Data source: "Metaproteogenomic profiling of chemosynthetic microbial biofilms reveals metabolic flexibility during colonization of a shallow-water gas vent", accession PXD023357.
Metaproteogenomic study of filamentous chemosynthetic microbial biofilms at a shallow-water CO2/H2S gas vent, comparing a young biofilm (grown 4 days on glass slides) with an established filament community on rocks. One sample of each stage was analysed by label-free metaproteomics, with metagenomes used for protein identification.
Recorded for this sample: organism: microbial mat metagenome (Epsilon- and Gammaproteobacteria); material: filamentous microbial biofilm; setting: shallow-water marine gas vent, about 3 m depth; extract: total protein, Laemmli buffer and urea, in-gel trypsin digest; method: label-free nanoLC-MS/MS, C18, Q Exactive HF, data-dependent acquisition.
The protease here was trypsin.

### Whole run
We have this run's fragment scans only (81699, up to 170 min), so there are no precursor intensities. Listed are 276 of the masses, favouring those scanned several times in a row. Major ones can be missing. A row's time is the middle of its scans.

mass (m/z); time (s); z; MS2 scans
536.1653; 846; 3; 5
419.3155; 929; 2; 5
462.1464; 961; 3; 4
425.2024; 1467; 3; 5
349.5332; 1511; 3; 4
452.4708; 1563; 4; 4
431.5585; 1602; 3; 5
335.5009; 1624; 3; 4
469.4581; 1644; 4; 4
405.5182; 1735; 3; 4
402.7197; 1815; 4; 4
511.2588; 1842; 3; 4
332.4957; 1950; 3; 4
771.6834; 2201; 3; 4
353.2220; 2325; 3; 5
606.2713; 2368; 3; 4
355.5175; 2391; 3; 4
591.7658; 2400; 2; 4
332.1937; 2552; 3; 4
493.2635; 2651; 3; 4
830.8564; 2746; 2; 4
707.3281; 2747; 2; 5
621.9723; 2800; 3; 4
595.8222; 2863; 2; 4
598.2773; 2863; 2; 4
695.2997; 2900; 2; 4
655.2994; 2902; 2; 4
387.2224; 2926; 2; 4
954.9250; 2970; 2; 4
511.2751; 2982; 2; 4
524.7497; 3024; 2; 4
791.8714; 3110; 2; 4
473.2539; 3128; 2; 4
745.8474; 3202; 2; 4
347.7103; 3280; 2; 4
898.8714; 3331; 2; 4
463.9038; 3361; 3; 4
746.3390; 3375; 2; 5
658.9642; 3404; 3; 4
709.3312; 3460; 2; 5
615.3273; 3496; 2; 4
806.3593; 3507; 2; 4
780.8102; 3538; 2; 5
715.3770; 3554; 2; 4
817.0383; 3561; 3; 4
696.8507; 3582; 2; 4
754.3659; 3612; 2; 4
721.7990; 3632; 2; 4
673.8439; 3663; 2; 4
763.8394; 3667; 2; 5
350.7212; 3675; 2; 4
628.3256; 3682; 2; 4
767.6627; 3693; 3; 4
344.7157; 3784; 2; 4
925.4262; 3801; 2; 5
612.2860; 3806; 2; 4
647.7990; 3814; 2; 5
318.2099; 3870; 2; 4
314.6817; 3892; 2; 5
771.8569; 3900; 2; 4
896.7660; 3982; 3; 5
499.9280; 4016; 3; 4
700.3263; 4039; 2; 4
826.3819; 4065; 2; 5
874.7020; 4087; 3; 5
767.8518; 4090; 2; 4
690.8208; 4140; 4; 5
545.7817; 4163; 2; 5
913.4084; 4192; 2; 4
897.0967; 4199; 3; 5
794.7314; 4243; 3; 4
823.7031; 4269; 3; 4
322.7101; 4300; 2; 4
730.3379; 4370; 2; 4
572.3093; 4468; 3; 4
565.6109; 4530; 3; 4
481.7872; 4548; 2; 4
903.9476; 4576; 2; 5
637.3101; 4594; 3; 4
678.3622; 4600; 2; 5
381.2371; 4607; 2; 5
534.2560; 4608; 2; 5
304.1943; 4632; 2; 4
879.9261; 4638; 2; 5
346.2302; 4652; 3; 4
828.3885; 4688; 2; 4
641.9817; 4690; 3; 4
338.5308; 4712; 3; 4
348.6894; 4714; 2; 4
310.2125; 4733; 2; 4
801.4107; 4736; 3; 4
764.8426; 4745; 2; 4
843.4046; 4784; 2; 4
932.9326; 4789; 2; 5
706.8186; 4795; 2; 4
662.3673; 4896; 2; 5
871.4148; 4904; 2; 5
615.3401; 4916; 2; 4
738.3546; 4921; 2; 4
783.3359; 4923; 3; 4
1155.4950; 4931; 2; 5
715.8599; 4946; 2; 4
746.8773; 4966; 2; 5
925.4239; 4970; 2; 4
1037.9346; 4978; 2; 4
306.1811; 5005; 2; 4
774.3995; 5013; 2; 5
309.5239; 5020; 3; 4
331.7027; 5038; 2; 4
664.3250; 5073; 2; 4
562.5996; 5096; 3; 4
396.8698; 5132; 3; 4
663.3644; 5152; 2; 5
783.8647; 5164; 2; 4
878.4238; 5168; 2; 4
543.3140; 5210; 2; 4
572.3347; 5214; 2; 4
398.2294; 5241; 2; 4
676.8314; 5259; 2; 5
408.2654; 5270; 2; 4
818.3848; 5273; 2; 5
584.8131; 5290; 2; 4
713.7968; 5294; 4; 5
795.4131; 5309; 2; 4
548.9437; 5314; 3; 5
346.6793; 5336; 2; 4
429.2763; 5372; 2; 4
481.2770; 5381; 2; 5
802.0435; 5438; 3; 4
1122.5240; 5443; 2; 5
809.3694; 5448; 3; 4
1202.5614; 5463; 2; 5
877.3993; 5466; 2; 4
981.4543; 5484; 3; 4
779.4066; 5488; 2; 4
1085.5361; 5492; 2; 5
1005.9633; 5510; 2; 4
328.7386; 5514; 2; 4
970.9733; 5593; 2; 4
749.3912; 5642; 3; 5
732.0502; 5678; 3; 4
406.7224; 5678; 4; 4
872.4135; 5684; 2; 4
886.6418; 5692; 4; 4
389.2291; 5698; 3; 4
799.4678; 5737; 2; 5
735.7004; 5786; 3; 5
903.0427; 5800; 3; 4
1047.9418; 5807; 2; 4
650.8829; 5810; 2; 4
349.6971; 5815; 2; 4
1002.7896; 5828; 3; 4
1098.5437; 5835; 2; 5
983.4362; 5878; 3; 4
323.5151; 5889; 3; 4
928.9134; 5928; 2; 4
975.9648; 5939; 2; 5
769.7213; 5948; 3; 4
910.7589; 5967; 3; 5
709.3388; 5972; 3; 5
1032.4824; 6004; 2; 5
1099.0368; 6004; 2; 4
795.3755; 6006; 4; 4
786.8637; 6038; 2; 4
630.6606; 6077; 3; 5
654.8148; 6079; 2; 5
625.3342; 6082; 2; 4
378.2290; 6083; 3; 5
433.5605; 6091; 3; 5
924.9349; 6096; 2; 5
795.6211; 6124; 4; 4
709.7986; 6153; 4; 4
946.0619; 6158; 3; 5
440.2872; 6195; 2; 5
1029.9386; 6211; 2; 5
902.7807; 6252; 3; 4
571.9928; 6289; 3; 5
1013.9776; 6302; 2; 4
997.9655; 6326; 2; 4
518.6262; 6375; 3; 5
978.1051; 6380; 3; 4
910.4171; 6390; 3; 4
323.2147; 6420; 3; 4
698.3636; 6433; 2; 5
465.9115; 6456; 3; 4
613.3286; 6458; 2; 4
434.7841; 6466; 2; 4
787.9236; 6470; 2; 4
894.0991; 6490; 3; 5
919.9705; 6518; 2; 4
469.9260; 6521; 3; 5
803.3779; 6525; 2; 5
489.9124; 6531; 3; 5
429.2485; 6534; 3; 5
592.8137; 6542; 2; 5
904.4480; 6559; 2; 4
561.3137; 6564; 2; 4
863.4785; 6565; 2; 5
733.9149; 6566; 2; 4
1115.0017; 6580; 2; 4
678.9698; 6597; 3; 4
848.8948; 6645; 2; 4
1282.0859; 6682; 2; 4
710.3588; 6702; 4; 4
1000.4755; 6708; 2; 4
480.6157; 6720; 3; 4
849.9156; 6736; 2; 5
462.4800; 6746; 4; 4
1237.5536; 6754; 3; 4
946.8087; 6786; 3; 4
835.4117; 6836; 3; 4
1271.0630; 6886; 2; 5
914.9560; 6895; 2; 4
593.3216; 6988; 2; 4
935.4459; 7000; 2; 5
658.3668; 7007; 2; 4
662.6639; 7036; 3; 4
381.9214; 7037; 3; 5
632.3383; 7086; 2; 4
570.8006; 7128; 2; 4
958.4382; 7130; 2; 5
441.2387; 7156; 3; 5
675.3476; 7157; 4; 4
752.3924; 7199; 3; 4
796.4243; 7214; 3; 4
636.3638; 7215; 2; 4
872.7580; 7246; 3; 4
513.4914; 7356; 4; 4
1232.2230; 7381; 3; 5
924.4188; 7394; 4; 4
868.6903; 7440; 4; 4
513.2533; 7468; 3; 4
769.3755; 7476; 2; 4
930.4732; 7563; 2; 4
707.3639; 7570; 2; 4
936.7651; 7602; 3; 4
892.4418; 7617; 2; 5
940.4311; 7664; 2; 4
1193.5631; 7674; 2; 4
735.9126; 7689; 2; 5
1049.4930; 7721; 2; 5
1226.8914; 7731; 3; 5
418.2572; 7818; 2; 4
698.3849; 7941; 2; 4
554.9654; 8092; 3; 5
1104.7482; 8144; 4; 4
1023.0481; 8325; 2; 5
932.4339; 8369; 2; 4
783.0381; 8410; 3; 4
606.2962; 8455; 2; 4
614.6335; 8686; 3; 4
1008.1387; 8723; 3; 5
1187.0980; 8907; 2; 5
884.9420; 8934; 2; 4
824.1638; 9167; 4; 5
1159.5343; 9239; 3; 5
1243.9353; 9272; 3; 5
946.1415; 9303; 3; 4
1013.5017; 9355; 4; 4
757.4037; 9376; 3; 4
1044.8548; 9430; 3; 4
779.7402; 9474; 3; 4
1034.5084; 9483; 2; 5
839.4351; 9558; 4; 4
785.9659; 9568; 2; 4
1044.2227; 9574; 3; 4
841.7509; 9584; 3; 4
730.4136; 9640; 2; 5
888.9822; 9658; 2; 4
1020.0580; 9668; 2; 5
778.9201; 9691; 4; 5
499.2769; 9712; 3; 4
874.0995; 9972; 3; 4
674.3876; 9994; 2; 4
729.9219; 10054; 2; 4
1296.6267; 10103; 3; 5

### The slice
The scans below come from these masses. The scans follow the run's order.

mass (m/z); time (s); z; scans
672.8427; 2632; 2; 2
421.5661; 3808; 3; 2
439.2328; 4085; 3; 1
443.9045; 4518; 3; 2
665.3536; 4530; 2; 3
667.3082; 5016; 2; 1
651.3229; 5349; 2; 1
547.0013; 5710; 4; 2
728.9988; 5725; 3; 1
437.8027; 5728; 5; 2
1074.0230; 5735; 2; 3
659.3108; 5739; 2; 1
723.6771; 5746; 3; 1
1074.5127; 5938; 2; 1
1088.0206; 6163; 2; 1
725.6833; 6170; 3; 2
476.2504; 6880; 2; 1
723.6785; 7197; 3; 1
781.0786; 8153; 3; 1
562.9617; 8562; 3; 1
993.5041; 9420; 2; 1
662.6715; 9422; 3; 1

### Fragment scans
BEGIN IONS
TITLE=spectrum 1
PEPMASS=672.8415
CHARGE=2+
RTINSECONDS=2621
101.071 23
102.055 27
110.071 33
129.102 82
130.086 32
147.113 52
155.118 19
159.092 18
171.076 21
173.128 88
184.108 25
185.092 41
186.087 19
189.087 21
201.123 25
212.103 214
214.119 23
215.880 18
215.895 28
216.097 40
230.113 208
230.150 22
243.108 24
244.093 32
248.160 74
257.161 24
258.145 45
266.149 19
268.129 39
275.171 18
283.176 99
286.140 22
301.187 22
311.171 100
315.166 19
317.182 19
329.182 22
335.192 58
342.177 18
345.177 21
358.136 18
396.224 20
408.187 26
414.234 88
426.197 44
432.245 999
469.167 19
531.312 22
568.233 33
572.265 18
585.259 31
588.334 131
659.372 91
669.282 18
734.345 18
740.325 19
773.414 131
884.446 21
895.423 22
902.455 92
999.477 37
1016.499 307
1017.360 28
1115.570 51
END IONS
Possible sequences:
  GASINENAGVPSTK (firm)
Matched peaks:
m/z 101.071: a2
m/z 102.055: imm E
m/z 129.102: y1-18
m/z 130.086: y1-17
m/z 147.113: y1
m/z 171.076: ST-18 internal
m/z 173.128: SI-28 internal
m/z 185.092: PS internal
m/z 186.087: NA internal
m/z 189.087: ST internal
m/z 201.123: SI internal
m/z 216.097: b3
m/z 230.150: y2-18
m/z 243.108: NAG internal
m/z 244.093: NE internal
m/z 248.160: y2
m/z 268.129: PST-18 internal
m/z 286.140: PST internal
m/z 301.187: a4
m/z 311.171: b4-18
m/z 315.166: SIN internal
m/z 317.182: y3-18
m/z 329.182: b4
m/z 335.192: y3
m/z 342.177: NAGV internal
m/z 358.136: NEN internal
m/z 414.234: y4-18
m/z 426.197: b5-17
m/z 432.245: y4
m/z 531.312: y5
m/z 572.265: b6
m/z 588.334: y6
m/z 659.372: y7
m/z 669.282: b7-17
m/z 740.325: b8-17
m/z 773.414: y8
m/z 884.446: y9-18
m/z 895.423: b10-18
m/z 902.455: y9
m/z 999.477: y10-17
m/z 1016.499: y10

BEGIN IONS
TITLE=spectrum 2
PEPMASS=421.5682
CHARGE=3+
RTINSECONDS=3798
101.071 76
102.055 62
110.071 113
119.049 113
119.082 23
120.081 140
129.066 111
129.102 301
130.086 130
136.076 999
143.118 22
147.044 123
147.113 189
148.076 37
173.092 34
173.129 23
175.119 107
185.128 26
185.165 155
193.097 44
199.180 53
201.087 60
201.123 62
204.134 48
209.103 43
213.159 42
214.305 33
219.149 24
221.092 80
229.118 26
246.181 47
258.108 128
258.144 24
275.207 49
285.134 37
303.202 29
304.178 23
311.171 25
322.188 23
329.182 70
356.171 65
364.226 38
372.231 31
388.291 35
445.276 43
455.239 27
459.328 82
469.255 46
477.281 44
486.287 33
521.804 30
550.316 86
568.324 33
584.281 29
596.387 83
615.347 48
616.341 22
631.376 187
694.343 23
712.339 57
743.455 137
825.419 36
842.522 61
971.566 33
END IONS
Possible sequences:
  YGAEVFHALKK (firm)
Matched peaks:
m/z 101.071: GA-28 internal
m/z 102.055: imm E
m/z 110.071: imm H
m/z 120.081: imm F
m/z 129.066: GA internal
m/z 129.102: y1-18
m/z 130.086: y1-17
m/z 136.076: imm Y
m/z 147.113: y1
m/z 173.092: AE-28 internal
m/z 185.128: AL internal
m/z 193.097: a2
m/z 201.087: AE internal
m/z 201.123: EV-28 internal
m/z 209.103: HA internal
m/z 221.092: b2
m/z 229.118: EV internal
m/z 258.108: GAE internal
m/z 275.207: y2
m/z 285.134: FH internal
m/z 322.188: HAL internal
m/z 356.171: FHA internal
m/z 372.231: y6^2
m/z 388.291: y3
m/z 455.239: VFHA internal
m/z 459.328: y4
m/z 469.255: FHAL internal
m/z 477.281: y8-18^2
m/z 486.287: y8^2
m/z 521.804: y9^2
m/z 550.316: y10^2
m/z 596.387: y5
m/z 743.455: y6
m/z 842.522: y7
m/z 971.566: y8

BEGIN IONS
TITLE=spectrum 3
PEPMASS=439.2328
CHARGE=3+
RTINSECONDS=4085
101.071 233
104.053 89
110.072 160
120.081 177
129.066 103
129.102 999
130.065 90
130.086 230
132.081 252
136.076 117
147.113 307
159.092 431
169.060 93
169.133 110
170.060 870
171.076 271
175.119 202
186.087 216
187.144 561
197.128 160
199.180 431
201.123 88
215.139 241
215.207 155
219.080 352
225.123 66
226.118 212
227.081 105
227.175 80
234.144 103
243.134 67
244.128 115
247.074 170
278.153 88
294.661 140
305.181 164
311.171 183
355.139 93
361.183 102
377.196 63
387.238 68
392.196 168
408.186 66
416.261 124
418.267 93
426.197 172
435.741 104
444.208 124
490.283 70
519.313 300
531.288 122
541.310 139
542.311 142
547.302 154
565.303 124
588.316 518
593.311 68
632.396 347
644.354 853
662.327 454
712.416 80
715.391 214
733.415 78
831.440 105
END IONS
Possible sequences:
  WGQLDKPVNMK (firm)
Matched peaks:
m/z 101.071: imm Q
m/z 104.053: imm M
m/z 129.102: y1-18
m/z 130.086: y1-17
m/z 147.113: y1
m/z 159.092: imm W
m/z 278.153: y2
m/z 294.661: y5^2
m/z 355.139: b3-17
m/z 392.196: y3
m/z 565.303: y10^2
m/z 588.316: y5
m/z 831.440: y7

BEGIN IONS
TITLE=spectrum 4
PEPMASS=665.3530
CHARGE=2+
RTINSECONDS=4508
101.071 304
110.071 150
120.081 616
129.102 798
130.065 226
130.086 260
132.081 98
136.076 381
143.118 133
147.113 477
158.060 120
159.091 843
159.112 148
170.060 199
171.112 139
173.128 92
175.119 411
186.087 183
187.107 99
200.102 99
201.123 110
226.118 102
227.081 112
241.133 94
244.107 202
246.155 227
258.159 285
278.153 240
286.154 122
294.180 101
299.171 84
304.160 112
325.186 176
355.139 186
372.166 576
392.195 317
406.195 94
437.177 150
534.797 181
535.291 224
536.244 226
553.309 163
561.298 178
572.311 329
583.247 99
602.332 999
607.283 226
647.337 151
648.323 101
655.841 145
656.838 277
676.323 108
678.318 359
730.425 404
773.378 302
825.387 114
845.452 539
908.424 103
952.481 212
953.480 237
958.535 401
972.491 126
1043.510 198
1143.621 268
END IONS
Possible sequences: unidentified

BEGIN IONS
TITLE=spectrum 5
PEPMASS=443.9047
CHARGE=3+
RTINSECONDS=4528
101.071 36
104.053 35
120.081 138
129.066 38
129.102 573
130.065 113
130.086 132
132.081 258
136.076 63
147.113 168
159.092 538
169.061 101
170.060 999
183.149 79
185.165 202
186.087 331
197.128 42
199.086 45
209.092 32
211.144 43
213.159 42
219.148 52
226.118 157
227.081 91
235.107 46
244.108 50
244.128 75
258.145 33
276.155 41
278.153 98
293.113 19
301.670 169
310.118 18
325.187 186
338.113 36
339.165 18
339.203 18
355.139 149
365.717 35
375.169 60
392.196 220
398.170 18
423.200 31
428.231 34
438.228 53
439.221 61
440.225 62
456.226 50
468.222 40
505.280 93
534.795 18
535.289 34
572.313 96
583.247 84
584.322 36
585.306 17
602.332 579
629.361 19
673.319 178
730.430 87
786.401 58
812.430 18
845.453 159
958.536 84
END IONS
Possible sequences: unknown

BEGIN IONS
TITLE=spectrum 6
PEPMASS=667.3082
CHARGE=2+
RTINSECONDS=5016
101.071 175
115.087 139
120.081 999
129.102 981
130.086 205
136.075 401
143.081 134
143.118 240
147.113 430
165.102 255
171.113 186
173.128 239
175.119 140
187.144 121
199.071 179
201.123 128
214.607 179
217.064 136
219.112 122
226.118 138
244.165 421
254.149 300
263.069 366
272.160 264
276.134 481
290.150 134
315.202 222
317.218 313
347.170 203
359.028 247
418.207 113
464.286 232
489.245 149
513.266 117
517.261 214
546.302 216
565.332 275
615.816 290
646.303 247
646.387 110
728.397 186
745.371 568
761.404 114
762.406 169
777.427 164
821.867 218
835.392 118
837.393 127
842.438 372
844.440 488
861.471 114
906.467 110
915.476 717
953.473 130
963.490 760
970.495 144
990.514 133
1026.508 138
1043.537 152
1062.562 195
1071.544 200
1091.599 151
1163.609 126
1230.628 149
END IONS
Possible sequences:
  M[Oxidation]DTQNYTFGIK (firm)
Matched peaks:
m/z 101.071: imm Q
m/z 120.081: imm F
m/z 129.102: y1-18
m/z 130.086: y1-17
m/z 136.075: imm Y
m/z 147.113: y1
m/z 199.071: b2-64
m/z 263.069: b2
m/z 317.218: y3
m/z 464.286: y4
m/z 565.332: y5
m/z 728.397: y6
m/z 842.438: y7
m/z 953.473: y8-17
m/z 970.495: y8
m/z 1071.544: y9

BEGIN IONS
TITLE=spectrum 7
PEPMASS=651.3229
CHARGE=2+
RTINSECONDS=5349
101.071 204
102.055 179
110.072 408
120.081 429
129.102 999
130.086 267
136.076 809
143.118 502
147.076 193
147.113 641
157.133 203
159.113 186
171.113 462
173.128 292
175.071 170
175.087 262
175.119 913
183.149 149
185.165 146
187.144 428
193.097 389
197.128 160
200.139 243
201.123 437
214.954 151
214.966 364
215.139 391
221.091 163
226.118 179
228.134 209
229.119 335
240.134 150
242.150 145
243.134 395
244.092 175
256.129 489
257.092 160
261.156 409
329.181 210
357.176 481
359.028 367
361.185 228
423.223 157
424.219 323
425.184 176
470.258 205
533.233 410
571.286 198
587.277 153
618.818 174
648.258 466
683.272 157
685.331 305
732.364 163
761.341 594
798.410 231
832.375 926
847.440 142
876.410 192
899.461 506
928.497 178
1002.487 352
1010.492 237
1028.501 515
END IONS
Possible sequences: none found

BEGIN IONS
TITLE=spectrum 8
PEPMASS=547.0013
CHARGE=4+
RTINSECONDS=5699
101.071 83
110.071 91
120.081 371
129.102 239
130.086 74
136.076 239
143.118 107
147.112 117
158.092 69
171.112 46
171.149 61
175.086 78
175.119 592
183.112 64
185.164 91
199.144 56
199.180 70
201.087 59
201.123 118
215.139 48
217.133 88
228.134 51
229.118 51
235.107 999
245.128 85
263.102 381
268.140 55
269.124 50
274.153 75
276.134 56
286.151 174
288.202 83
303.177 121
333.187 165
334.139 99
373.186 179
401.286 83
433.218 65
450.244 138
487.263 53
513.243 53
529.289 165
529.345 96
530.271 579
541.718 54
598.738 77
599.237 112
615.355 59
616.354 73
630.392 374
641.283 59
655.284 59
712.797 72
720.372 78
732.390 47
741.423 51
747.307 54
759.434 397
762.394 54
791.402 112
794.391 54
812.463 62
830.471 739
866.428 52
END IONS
Possible sequences:
  GGLDLTKDDENINSQPFQR and a calcium ion in place of two protons (+37.947 Da), position not fixed by the fragments (good)
Matched peaks:
m/z 101.071: imm Q
m/z 120.081: imm F
m/z 158.092: y1-17
m/z 175.119: y1
m/z 228.134: b3
m/z 274.153: y4^2
m/z 286.151: y2-17
m/z 303.177: y2
m/z 373.186: y6-17^2
m/z 433.218: y3-17
m/z 450.244: y3
m/z 529.289: y4-18
m/z 530.271: y4-17
m/z 541.718: b10^2
m/z 598.738: b11^2
m/z 599.237: b11^2 iso1
m/z 655.284: b12^2
m/z 747.307: b14-17^2
m/z 762.394: y6

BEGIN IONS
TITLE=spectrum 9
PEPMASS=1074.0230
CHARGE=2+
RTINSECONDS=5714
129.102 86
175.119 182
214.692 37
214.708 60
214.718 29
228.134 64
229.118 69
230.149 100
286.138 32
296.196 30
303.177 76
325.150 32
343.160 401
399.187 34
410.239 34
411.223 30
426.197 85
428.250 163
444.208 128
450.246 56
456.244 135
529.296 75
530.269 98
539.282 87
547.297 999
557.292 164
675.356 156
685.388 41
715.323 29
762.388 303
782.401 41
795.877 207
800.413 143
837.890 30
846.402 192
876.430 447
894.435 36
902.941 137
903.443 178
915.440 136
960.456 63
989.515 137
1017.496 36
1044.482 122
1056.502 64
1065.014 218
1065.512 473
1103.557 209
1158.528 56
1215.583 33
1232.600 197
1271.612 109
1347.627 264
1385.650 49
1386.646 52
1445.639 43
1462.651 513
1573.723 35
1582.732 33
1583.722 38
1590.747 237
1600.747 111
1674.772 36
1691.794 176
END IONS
Against scan 8, this peptide measures about 37.94 Da lighter. Recurring here: scan 8's b3, y1, y2, y3 and y6.
Possible sequences:
  GGLDLTKDDENINSQPFQR (firm)
Matched peaks:
m/z 175.119: y1
m/z 228.134: b3
m/z 229.118: LD internal
m/z 230.149: TK internal
m/z 286.138: GLD internal
m/z 303.177: y2
m/z 325.150: b4-18
m/z 343.160: b4
m/z 428.250: a5
m/z 450.246: y3
m/z 456.244: b5
m/z 529.296: a6
m/z 530.269: y4-17
m/z 539.282: b6-18
m/z 547.297: y4
m/z 557.292: b6
m/z 675.356: y5
m/z 685.388: b7
m/z 762.388: y6
m/z 782.401: b8-18
m/z 795.877: y13^2
m/z 800.413: b8
m/z 837.890: y14-17^2
m/z 846.402: y14^2
m/z 876.430: y7
m/z 894.435: y15-17^2
m/z 902.941: y15^2
m/z 903.443: y15^2 iso1
m/z 915.440: b9
m/z 960.456: y16^2
m/z 989.515: y8
m/z 1044.482: b10
m/z 1065.014: prec-18^2
m/z 1065.512: prec-17^2
m/z 1103.557: y9
m/z 1158.528: b11
m/z 1215.583: y10-17
m/z 1232.600: y10
m/z 1271.612: b12
m/z 1347.627: y11
m/z 1385.650: b13
m/z 1386.646: b13 iso1
m/z 1462.651: y12
m/z 1573.723: y13-17
m/z 1582.732: b15-18
m/z 1583.722: b15-17
m/z 1590.747: y13
m/z 1600.747: b15
m/z 1674.772: y14-17
m/z 1691.794: y14

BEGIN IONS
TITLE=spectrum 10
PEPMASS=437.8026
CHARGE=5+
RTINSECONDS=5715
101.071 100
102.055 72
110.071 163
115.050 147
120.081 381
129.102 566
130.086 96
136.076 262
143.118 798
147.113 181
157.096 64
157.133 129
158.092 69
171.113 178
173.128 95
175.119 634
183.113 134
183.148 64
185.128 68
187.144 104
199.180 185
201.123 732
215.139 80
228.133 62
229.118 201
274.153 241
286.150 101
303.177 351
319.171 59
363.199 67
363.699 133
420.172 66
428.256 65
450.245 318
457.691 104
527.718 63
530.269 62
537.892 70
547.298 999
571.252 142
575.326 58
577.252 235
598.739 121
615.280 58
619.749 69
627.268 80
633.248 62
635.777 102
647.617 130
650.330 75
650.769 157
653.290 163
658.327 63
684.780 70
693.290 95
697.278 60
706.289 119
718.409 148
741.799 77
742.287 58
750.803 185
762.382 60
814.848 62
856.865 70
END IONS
The same neutral mass as scan 8, at another charge and at about the same time. A modification may sit on another residue here, which would move the fragments between the two sites. The peaks in common include scan 8's b3, b11^2, y1, y2, y3, y4^2 and y6.
Possible sequences:
  GGLDLTKDDENINSQPFQR and a calcium ion in place of two protons (+37.947 Da), position not fixed by the fragments (good)
Matched peaks:
m/z 101.071: imm Q
m/z 115.050: b2
m/z 120.081: imm F
m/z 143.118: GL-28 internal
m/z 158.092: y1-17
m/z 171.113: GL internal
m/z 175.119: y1
m/z 187.144: LT-28 internal
m/z 201.123: LD-28 internal
m/z 215.139: LT internal
m/z 228.133: b3
m/z 229.118: LD internal
m/z 274.153: y4^2
m/z 286.150: y2-17
m/z 303.177: y2
m/z 450.245: y3
m/z 530.269: y4-17
m/z 547.298: y4
m/z 577.252: y14^3
m/z 598.739: b11^2
m/z 627.268: y10-17^2
m/z 635.777: y10^2
m/z 653.290: y16^3
m/z 658.327: y5-17
m/z 684.780: y11-17^2
m/z 693.290: y11^2
m/z 741.799: y12-18^2
m/z 742.287: y12-17^2
m/z 750.803: y12^2
m/z 762.382: y6
m/z 814.848: y13^2
m/z 856.865: y14-17^2

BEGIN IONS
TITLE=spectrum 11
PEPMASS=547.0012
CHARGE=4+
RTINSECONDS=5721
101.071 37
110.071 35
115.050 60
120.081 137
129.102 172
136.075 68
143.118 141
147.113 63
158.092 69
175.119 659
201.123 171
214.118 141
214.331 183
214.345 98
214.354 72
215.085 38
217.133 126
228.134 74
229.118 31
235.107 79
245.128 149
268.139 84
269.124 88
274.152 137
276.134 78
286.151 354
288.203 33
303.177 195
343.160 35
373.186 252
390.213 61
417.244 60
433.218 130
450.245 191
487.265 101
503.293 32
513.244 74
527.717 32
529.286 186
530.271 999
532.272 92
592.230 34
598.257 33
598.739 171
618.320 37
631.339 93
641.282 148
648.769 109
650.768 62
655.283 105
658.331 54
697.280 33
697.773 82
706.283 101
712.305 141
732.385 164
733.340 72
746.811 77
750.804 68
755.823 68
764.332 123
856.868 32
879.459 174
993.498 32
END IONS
Same precursor as scan 8 and at about the same time. A modification may sit on another residue here, which would move the fragments between the two sites. Shared peaks include that scan's b3, b11^2, b12^2, y1, y2, y3 and y4^2.
Possible sequences:
  GGLDLTKDDENINSQPFQR plus a calcium ion in place of two protons (+37.947 Da), site not determined (good)
Matched peaks:
m/z 101.071: imm Q
m/z 115.050: b2
m/z 120.081: imm F
m/z 158.092: y1-17
m/z 175.119: y1
m/z 201.123: LD-28 internal
m/z 217.133: PF-28 internal
m/z 228.134: b3
m/z 229.118: LD internal
m/z 245.128: PF internal
m/z 274.152: y4^2
m/z 276.134: FQ internal
m/z 286.151: y2-17
m/z 303.177: y2
m/z 343.160: b4
m/z 373.186: y6-17^2
m/z 433.218: y3-17
m/z 450.245: y3
m/z 529.286: y4-18
m/z 530.271: y4-17
m/z 598.739: b11^2
m/z 655.283: b12^2
m/z 658.331: y5-17
m/z 712.305: b13^2
m/z 746.811: b14-18^2
m/z 750.804: y12^2
m/z 755.823: b14^2
m/z 856.868: y14-17^2

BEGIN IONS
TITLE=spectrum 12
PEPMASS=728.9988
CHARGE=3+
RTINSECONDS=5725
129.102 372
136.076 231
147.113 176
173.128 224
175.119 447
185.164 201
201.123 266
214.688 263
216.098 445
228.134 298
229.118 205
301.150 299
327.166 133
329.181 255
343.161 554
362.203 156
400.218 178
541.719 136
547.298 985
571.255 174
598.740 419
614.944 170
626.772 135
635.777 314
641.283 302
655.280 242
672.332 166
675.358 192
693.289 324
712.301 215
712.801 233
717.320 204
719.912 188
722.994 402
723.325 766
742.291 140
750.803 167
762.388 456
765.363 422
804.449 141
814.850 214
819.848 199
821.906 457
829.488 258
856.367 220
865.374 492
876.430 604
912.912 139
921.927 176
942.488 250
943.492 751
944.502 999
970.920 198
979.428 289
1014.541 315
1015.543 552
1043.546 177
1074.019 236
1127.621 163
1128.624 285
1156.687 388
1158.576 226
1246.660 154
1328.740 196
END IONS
The same neutral mass as scan 11, in a different charge state and at about the same time. A modification may sit on another residue here, which would move the fragments between the two sites. Shared peaks include that scan's b3, b4, b11^2, b12^2, b13^2, y1 and y12^2.
Possible sequences:
  GGLDLTKDDENINSQPFQR plus a calcium ion in place of two protons (+37.947 Da), site not determined (good)
Matched peaks:
m/z 175.119: y1
m/z 201.123: LD-28 internal
m/z 216.098: SQ internal
m/z 228.134: b3
m/z 229.118: LD internal
m/z 343.161: b4
m/z 541.719: b10^2
m/z 547.298: y4
m/z 598.740: b11^2
m/z 626.772: y10-18^2
m/z 635.777: y10^2
m/z 655.280: b12^2
m/z 675.358: y5
m/z 693.289: y11^2
m/z 712.301: b13^2
m/z 712.801: b13^2 iso1
m/z 722.994: prec-18^3
m/z 723.325: prec-17^3
m/z 742.291: y12-17^2
m/z 750.803: y12^2
m/z 762.388: y6
m/z 814.850: y13^2
m/z 819.848: b15^2
m/z 856.367: y14-18^2
m/z 865.374: y14^2
m/z 876.430: y7
m/z 912.912: y15-18^2
m/z 970.920: y16-17^2
m/z 979.428: y16^2

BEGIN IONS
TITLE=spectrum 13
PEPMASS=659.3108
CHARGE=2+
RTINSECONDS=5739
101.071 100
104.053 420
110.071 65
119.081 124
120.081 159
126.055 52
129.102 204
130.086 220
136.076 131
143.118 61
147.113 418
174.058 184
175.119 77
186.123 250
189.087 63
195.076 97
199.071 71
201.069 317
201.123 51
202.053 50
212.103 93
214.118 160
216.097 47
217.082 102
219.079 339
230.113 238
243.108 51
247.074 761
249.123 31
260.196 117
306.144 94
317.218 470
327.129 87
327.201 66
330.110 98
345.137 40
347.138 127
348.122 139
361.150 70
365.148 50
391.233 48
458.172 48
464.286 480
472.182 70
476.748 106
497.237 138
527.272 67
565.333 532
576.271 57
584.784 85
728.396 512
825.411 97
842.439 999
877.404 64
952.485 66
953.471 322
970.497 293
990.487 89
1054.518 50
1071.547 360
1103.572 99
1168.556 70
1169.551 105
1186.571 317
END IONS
Relative to scan 6, this peptide measures about 15.99 Da lighter. Shared peaks include scan 6's y1, y3, y4, y5, y6, y7, y8 and y9. Moved by the same mass: scan 6's b2 to 247.074.
Possible sequences:
  MDTQNYTFGIK (firm)
Matched peaks:
m/z 101.071: imm Q
m/z 104.053: imm M
m/z 120.081: imm F
m/z 129.102: y1-18
m/z 130.086: y1-17
m/z 136.076: imm Y
m/z 147.113: y1
m/z 189.087: DT-28 internal
m/z 199.071: DT-18 internal
m/z 212.103: TQ-18 internal
m/z 217.082: DT internal
m/z 219.079: a2
m/z 230.113: TQ internal
m/z 243.108: QN internal
m/z 247.074: b2
m/z 249.123: TF internal
m/z 260.196: y2
m/z 306.144: TFG internal
m/z 317.218: y3
m/z 327.129: DTQ-18 internal
m/z 330.110: b3-18
m/z 345.137: DTQ internal
m/z 348.122: b3
m/z 458.172: b4-18
m/z 464.286: y4
m/z 476.748: y8-18^2
m/z 527.272: y9-18^2
m/z 565.333: y5
m/z 584.784: y10-18^2
m/z 728.396: y6
m/z 825.411: y7-17
m/z 842.439: y7
m/z 952.485: y8-18
m/z 953.471: y8-17
m/z 970.497: y8
m/z 1054.518: y9-17
m/z 1071.547: y9
m/z 1168.556: y10-18
m/z 1169.551: y10-17
m/z 1186.571: y10

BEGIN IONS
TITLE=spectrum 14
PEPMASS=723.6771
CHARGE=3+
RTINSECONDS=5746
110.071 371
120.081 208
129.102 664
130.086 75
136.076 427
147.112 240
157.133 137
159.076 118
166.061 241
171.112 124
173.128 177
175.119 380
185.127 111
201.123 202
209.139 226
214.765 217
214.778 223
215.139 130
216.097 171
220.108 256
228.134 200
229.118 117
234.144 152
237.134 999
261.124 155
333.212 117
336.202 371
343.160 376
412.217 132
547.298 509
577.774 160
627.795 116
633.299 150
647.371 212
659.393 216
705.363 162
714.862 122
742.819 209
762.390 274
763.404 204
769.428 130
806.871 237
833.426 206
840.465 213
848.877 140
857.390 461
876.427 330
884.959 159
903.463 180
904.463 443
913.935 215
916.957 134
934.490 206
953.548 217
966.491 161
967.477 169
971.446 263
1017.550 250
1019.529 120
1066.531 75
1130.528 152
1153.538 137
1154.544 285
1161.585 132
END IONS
Relative to scan 9, this peptide measures about 21.98 Da heavier. Shared peaks include scan 9's b3, b4, y1, y4, y6 and y7. Shifted by that mass, divided by the ion's charge: that scan's y13^2 to 806.871, y14^2 to 857.390, y15^2 to 913.935, y16^2 to 971.446.
Possible sequences:
  GGLDLTKDDENINSQPFQR with a sodium ion in place of a proton (+21.982 Da); the site is not settled (good)
Matched peaks:
m/z 120.081: imm F
m/z 175.119: y1
m/z 228.134: b3
m/z 343.160: b4
m/z 547.298: y4
m/z 627.795: y10^2
m/z 742.819: y12^2
m/z 762.390: y6
m/z 806.871: y13^2
m/z 848.877: y14-17^2
m/z 857.390: y14^2
m/z 876.427: y7
m/z 913.935: y15^2
m/z 971.446: y16^2

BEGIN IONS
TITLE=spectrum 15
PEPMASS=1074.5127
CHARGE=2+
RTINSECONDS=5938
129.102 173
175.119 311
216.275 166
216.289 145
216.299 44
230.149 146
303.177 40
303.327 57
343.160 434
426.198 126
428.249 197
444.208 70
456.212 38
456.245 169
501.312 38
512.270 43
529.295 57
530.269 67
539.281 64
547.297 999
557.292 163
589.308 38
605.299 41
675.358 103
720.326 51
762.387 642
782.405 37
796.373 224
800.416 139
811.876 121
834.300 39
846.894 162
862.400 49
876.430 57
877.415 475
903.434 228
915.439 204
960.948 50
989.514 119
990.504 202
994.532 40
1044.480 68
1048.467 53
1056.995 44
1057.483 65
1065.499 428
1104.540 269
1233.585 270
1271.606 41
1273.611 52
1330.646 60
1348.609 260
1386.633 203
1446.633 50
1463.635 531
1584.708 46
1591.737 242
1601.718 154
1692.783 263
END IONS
Relative to scan 9, the neutral mass is about 0.98 Da heavier. Shared peaks include scan 9's b9, b10, b12, y1, y2, y4, y5 and y6. Moved by the same mass: that scan's b13 to 1386.633, b15 to 1601.718, y7 to 877.415, y8 to 990.504, y9 to 1104.540.
Possible sequences:
  GGLDLTKDDENIN[Deamidated]SQPFQR (firm)
Matched peaks:
m/z 175.119: y1
m/z 230.149: TK internal
m/z 303.177: y2
m/z 343.160: b4
m/z 428.249: a5
m/z 444.208: IN[Deamidated]SQ internal
m/z 456.245: b5
m/z 529.295: a6
m/z 530.269: y4-17
m/z 539.281: b6-18
m/z 547.297: y4
m/z 557.292: b6
m/z 675.358: y5
m/z 762.387: y6
m/z 782.405: b8-18
m/z 796.373: y13^2
m/z 800.416: b8
m/z 846.894: y14^2
m/z 877.415: y7
m/z 903.434: y15^2
m/z 915.439: b9
m/z 960.948: y16^2
m/z 990.504: y8
m/z 1044.480: b10
m/z 1065.499: prec-18^2
m/z 1104.540: y9
m/z 1233.585: y10
m/z 1271.606: b12
m/z 1348.609: y11
m/z 1386.633: b13
m/z 1463.635: y12
m/z 1584.708: b15-17
m/z 1591.737: y13
m/z 1601.718: b15
m/z 1692.783: y14

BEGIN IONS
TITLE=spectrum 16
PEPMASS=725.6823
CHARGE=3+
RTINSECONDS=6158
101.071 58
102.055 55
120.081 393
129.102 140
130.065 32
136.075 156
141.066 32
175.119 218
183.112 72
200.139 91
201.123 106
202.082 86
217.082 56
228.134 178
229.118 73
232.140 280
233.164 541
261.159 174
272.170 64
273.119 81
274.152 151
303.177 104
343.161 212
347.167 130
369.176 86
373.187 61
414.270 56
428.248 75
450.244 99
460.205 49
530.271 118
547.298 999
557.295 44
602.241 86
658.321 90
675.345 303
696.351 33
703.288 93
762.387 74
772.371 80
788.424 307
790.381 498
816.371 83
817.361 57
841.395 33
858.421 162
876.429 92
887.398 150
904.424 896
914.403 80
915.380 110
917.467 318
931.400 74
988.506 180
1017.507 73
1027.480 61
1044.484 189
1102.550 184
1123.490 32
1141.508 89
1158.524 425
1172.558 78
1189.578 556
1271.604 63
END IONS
Relative to scan 9, this peptide measures about 27.99 Da heavier. Recurring here: scan 9's b6, b10, b11, b12, y1, y2, y3 and y4. Moved by the same mass: that scan's y6 to 790.381, y7 to 904.424, y8 to 1017.507.
Possible sequences:
  GGLDLTKDDENINS[Formyl]QPFQR (good)
Matched peaks:
m/z 101.071: imm Q
m/z 102.055: imm E
m/z 120.081: imm F
m/z 175.119: y1
m/z 200.139: a3
m/z 201.123: LD-28 internal
m/z 228.134: b3
m/z 229.118: LD internal
m/z 274.152: y4^2
m/z 303.177: y2
m/z 343.161: b4
m/z 373.187: QPF internal
m/z 450.244: y3
m/z 460.205: TKDD internal
m/z 530.271: y4-17
m/z 547.298: y4
m/z 557.295: b6
m/z 772.371: y6-18
m/z 790.381: y6
m/z 887.398: y7-17
m/z 904.424: y7
m/z 1017.507: y8
m/z 1044.484: b10
m/z 1141.508: b11-17
m/z 1158.524: b11
m/z 1271.604: b12

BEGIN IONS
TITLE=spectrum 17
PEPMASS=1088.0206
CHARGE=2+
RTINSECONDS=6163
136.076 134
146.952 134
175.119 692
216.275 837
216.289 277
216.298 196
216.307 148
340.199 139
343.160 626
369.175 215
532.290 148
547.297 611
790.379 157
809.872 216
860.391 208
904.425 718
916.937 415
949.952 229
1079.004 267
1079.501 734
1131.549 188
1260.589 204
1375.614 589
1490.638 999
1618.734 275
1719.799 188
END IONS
Same neutral mass as scan 16, in a different charge state and at about the same time. Shared peaks include scan 16's b4, y1, y4, y6 and y7.
Possible sequences:
  GGLDLTKDDENINS[Formyl]QPFQR (good)
Matched peaks:
m/z 175.119: y1
m/z 343.160: b4
m/z 547.297: y4
m/z 790.379: y6
m/z 809.872: y13^2
m/z 860.391: y14^2
m/z 904.425: y7
m/z 916.937: y15^2
m/z 1079.004: prec-18^2
m/z 1079.501: prec-17^2
m/z 1131.549: y9
m/z 1260.589: y10
m/z 1375.614: y11
m/z 1490.638: y12
m/z 1618.734: y13
m/z 1719.799: y14

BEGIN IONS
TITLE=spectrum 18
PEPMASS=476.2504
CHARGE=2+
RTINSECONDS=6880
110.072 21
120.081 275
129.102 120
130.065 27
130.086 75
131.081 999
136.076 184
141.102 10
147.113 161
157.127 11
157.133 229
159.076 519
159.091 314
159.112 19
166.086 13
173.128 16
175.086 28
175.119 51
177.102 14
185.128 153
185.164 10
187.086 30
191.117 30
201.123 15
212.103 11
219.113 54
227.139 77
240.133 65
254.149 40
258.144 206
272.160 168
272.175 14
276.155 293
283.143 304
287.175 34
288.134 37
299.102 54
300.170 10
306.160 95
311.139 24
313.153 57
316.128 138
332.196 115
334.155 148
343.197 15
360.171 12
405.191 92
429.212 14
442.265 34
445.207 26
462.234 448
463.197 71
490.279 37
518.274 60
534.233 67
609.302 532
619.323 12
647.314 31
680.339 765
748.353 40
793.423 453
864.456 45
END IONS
Possible sequences:
  SALAFWEK (firm)
Matched peaks:
m/z 120.081: imm F
m/z 129.102: y1-18
m/z 130.086: y1-17
m/z 131.081: a2
m/z 147.113: y1
m/z 157.133: AL-28 internal
m/z 159.076: b2
m/z 159.091: imm W
m/z 185.128: AL internal
m/z 191.117: AF-28 internal
m/z 219.113: AF internal
m/z 254.149: b3-18
m/z 258.144: y2-18
m/z 272.160: b3
m/z 276.155: y2
m/z 288.134: WE-28 internal
m/z 306.160: FW-28 internal
m/z 316.128: WE internal
m/z 332.196: LAF internal
m/z 334.155: FW internal
m/z 343.197: b4
m/z 405.191: AFW internal
m/z 445.207: y3-17
m/z 462.234: y3
m/z 463.197: FWE internal
m/z 518.274: LAFW internal
m/z 534.233: AFWE internal
m/z 609.302: y4
m/z 680.339: y5
m/z 793.423: y6
m/z 864.456: y7

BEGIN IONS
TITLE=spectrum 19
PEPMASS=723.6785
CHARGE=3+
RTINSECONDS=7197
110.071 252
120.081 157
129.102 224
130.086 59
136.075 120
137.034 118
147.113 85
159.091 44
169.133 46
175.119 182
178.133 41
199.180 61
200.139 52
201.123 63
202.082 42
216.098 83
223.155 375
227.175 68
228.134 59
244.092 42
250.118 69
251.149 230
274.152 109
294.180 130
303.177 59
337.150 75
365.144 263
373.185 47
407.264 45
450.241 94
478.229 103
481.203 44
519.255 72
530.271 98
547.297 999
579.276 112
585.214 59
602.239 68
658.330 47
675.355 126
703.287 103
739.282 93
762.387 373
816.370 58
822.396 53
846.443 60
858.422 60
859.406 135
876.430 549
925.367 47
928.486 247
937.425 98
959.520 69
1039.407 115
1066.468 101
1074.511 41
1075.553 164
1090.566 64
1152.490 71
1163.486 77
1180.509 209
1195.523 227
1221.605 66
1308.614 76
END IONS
Same precursor as scan 14, but 24 min later. A modification may sit on another residue here, which would move the fragments between the two sites. The peaks in common include that scan's b3, y1, y4, y6 and y7.
Possible sequences:
  GGLDLTKDDENINSQPFQR + a sodium ion in place of a proton (+21.982 Da) (site open) (good)
Matched peaks:
m/z 120.081: imm F
m/z 175.119: y1
m/z 200.139: a3
m/z 202.082: NS internal
m/z 216.098: SQ internal
m/z 228.134: b3
m/z 244.092: EN internal
m/z 274.152: y4^2
m/z 303.177: y2
m/z 337.150: a4
m/z 365.144: b4
m/z 373.185: y6-17^2
m/z 450.241: y3
m/z 478.229: b5
m/z 530.271: y4-17
m/z 547.297: y4
m/z 579.276: b6
m/z 658.330: y5-17
m/z 675.355: y5
m/z 762.387: y6
m/z 822.396: b8
m/z 858.422: y7-18
m/z 859.406: y7-17
m/z 876.430: y7
m/z 937.425: b9
m/z 1066.468: b10
m/z 1163.486: b11-17
m/z 1180.509: b11

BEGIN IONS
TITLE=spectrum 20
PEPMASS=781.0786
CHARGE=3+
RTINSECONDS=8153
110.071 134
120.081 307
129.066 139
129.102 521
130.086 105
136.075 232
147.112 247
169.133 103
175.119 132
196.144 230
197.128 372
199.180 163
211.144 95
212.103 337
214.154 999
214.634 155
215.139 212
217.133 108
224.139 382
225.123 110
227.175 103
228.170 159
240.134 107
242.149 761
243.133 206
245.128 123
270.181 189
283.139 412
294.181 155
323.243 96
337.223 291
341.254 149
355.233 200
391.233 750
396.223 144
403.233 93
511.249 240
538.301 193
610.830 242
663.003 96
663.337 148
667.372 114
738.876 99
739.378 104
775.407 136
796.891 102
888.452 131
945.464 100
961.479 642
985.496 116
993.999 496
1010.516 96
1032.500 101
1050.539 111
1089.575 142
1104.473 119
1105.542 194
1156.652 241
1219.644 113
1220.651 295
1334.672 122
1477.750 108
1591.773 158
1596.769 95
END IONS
Possible sequences: unassigned

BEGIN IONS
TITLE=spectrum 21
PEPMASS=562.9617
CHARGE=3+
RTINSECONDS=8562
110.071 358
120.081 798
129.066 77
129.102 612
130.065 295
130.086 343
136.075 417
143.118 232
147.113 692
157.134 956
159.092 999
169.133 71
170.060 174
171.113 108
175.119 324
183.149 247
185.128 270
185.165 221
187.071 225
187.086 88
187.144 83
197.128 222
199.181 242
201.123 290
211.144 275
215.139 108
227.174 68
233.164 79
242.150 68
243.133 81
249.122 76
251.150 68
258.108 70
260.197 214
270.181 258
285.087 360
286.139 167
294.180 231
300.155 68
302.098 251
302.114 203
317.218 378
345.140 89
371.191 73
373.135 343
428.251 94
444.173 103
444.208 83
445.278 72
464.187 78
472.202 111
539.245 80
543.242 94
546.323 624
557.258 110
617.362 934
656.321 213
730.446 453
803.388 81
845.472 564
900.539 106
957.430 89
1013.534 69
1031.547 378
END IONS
Possible sequences:
  AIGEDAVWDLATQGLK (firm)
Matched peaks:
m/z 129.102: y1-18
m/z 130.086: y1-17
m/z 143.118: IG-28 internal
m/z 147.113: y1
m/z 157.134: a2
m/z 159.092: imm W
m/z 171.113: IG internal
m/z 185.128: b2
m/z 187.071: GE internal
m/z 242.150: b3
m/z 260.197: y2
m/z 286.139: DAV internal
m/z 300.155: IGE internal
m/z 302.098: GED internal
m/z 302.114: WD internal
m/z 317.218: y3
m/z 371.191: b4
m/z 373.135: GEDA internal
m/z 428.251: y4-17
m/z 445.278: y4
m/z 539.245: b6-18
m/z 546.323: y5
m/z 557.258: b6
m/z 617.362: y6
m/z 656.321: b7
m/z 730.446: y7
m/z 845.472: y8
m/z 957.430: b9
m/z 1013.534: y9-18
m/z 1031.547: y9

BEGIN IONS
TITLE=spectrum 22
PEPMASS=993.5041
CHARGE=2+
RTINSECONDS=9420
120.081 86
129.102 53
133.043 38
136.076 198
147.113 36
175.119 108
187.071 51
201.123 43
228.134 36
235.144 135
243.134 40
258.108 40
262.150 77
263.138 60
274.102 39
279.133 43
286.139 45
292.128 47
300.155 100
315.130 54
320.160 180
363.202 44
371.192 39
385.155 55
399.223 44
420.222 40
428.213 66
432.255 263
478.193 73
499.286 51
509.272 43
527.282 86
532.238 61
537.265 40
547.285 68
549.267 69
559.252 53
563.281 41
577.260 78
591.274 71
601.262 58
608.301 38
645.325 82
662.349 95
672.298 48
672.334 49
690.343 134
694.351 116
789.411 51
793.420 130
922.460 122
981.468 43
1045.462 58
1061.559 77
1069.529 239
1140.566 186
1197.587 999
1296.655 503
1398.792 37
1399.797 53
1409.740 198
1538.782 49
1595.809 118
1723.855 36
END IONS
Possible sequences:
  VYGAGELVGAFEVFDAVSR (firm)
Matched peaks:
m/z 120.081: imm F
m/z 136.076: imm Y
m/z 175.119: y1
m/z 187.071: GE internal
m/z 228.134: VGA internal
m/z 235.144: a2
m/z 243.134: EL internal
m/z 258.108: AGE internal
m/z 262.150: y2
m/z 263.138: b2
m/z 286.139: DAV internal
m/z 292.128: YGA internal
m/z 300.155: GEL internal
m/z 315.130: GAGE internal
m/z 320.160: b3
m/z 371.192: AGEL internal
m/z 399.223: GELV internal
m/z 432.255: y4
m/z 547.285: y5
m/z 549.267: a6
m/z 559.252: b6-18
m/z 577.260: b6
m/z 662.349: a7
m/z 672.334: b7-18
m/z 690.343: b7
m/z 694.351: y6
m/z 789.411: b8
m/z 793.420: y7
m/z 922.460: y8
m/z 1069.529: y9
m/z 1140.566: y10
m/z 1197.587: y11
m/z 1296.655: y12
m/z 1409.740: y13
m/z 1538.782: y14
m/z 1595.809: y15
m/z 1723.855: y17

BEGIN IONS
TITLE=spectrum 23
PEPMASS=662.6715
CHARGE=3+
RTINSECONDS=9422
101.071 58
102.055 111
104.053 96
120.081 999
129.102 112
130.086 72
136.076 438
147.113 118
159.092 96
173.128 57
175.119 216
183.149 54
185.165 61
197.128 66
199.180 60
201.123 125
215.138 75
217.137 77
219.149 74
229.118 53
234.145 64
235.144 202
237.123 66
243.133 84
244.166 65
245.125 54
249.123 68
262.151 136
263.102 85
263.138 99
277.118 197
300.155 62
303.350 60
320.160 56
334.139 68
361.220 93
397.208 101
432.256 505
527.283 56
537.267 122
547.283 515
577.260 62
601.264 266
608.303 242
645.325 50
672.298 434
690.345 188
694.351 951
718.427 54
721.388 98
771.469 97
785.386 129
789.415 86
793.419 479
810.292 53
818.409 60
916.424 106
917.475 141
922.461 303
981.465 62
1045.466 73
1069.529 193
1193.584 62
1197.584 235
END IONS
The same neutral mass as scan 22, at another charge and at about the same time. The peaks in common include scan 22's y2, y4, y5, y6, y7, y8, y9 and y11.
Possible sequences:
  VYGAGELVGAFEVFDAVSR (firm)
Matched peaks:
m/z 102.055: imm E
m/z 120.081: imm F
m/z 136.076: imm Y
m/z 175.119: y1
m/z 201.123: EV-28 internal
m/z 215.138: EL-28 internal
m/z 229.118: EV internal
m/z 235.144: a2
m/z 243.133: EL internal
m/z 245.125: b2-18
m/z 249.123: FE-28 internal
m/z 262.151: y2
m/z 263.102: FD internal
m/z 263.138: b2
m/z 277.118: FE internal
m/z 300.155: GEL internal
m/z 320.160: b3
m/z 334.139: FDA internal
m/z 361.220: y3
m/z 432.256: y4
m/z 547.283: y5
m/z 577.260: b6
m/z 690.345: b7
m/z 694.351: y6
m/z 789.415: b8
m/z 793.419: y7
m/z 917.475: b10
m/z 922.461: y8
m/z 1069.529: y9
m/z 1193.584: b12
m/z 1197.584: y11

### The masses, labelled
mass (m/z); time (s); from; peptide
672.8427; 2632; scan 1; GASINENAGVPSTK
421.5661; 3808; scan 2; YGAEVFHALKK
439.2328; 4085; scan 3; WGQLDKPVNMK
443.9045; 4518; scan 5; unassigned
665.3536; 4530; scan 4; unassigned
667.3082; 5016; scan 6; M[Oxidation]DTQNYTFGIK
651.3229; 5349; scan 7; unassigned
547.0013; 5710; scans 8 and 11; GGLDLTKDDENINSQPFQR with a calcium ion in place of two protons (+37.947 Da); the site is not settled
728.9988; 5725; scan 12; GGLDLTKDDENINSQPFQR with a calcium ion in place of two protons (+37.947 Da); the site is not settled
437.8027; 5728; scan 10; GGLDLTKDDENINSQPFQR with a calcium ion in place of two protons (+37.947 Da) (unlocalised)
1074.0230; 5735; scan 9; GGLDLTKDDENINSQPFQR
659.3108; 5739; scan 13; MDTQNYTFGIK
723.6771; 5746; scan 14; GGLDLTKDDENINSQPFQR with a sodium ion in place of a proton (+21.982 Da); the site is not settled
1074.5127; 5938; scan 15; GGLDLTKDDENIN[Deamidated]SQPFQR
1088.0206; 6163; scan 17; GGLDLTKDDENINS[Formyl]QPFQR
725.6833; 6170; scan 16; GGLDLTKDDENINS[Formyl]QPFQR
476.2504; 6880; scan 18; SALAFWEK
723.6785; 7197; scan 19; GGLDLTKDDENINSQPFQR + a sodium ion in place of a proton (+21.982 Da) (site open)
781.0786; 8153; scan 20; unassigned
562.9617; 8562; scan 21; AIGEDAVWDLATQGLK
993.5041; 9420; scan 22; VYGAGELVGAFEVFDAVSR
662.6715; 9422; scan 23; VYGAGELVGAFEVFDAVSR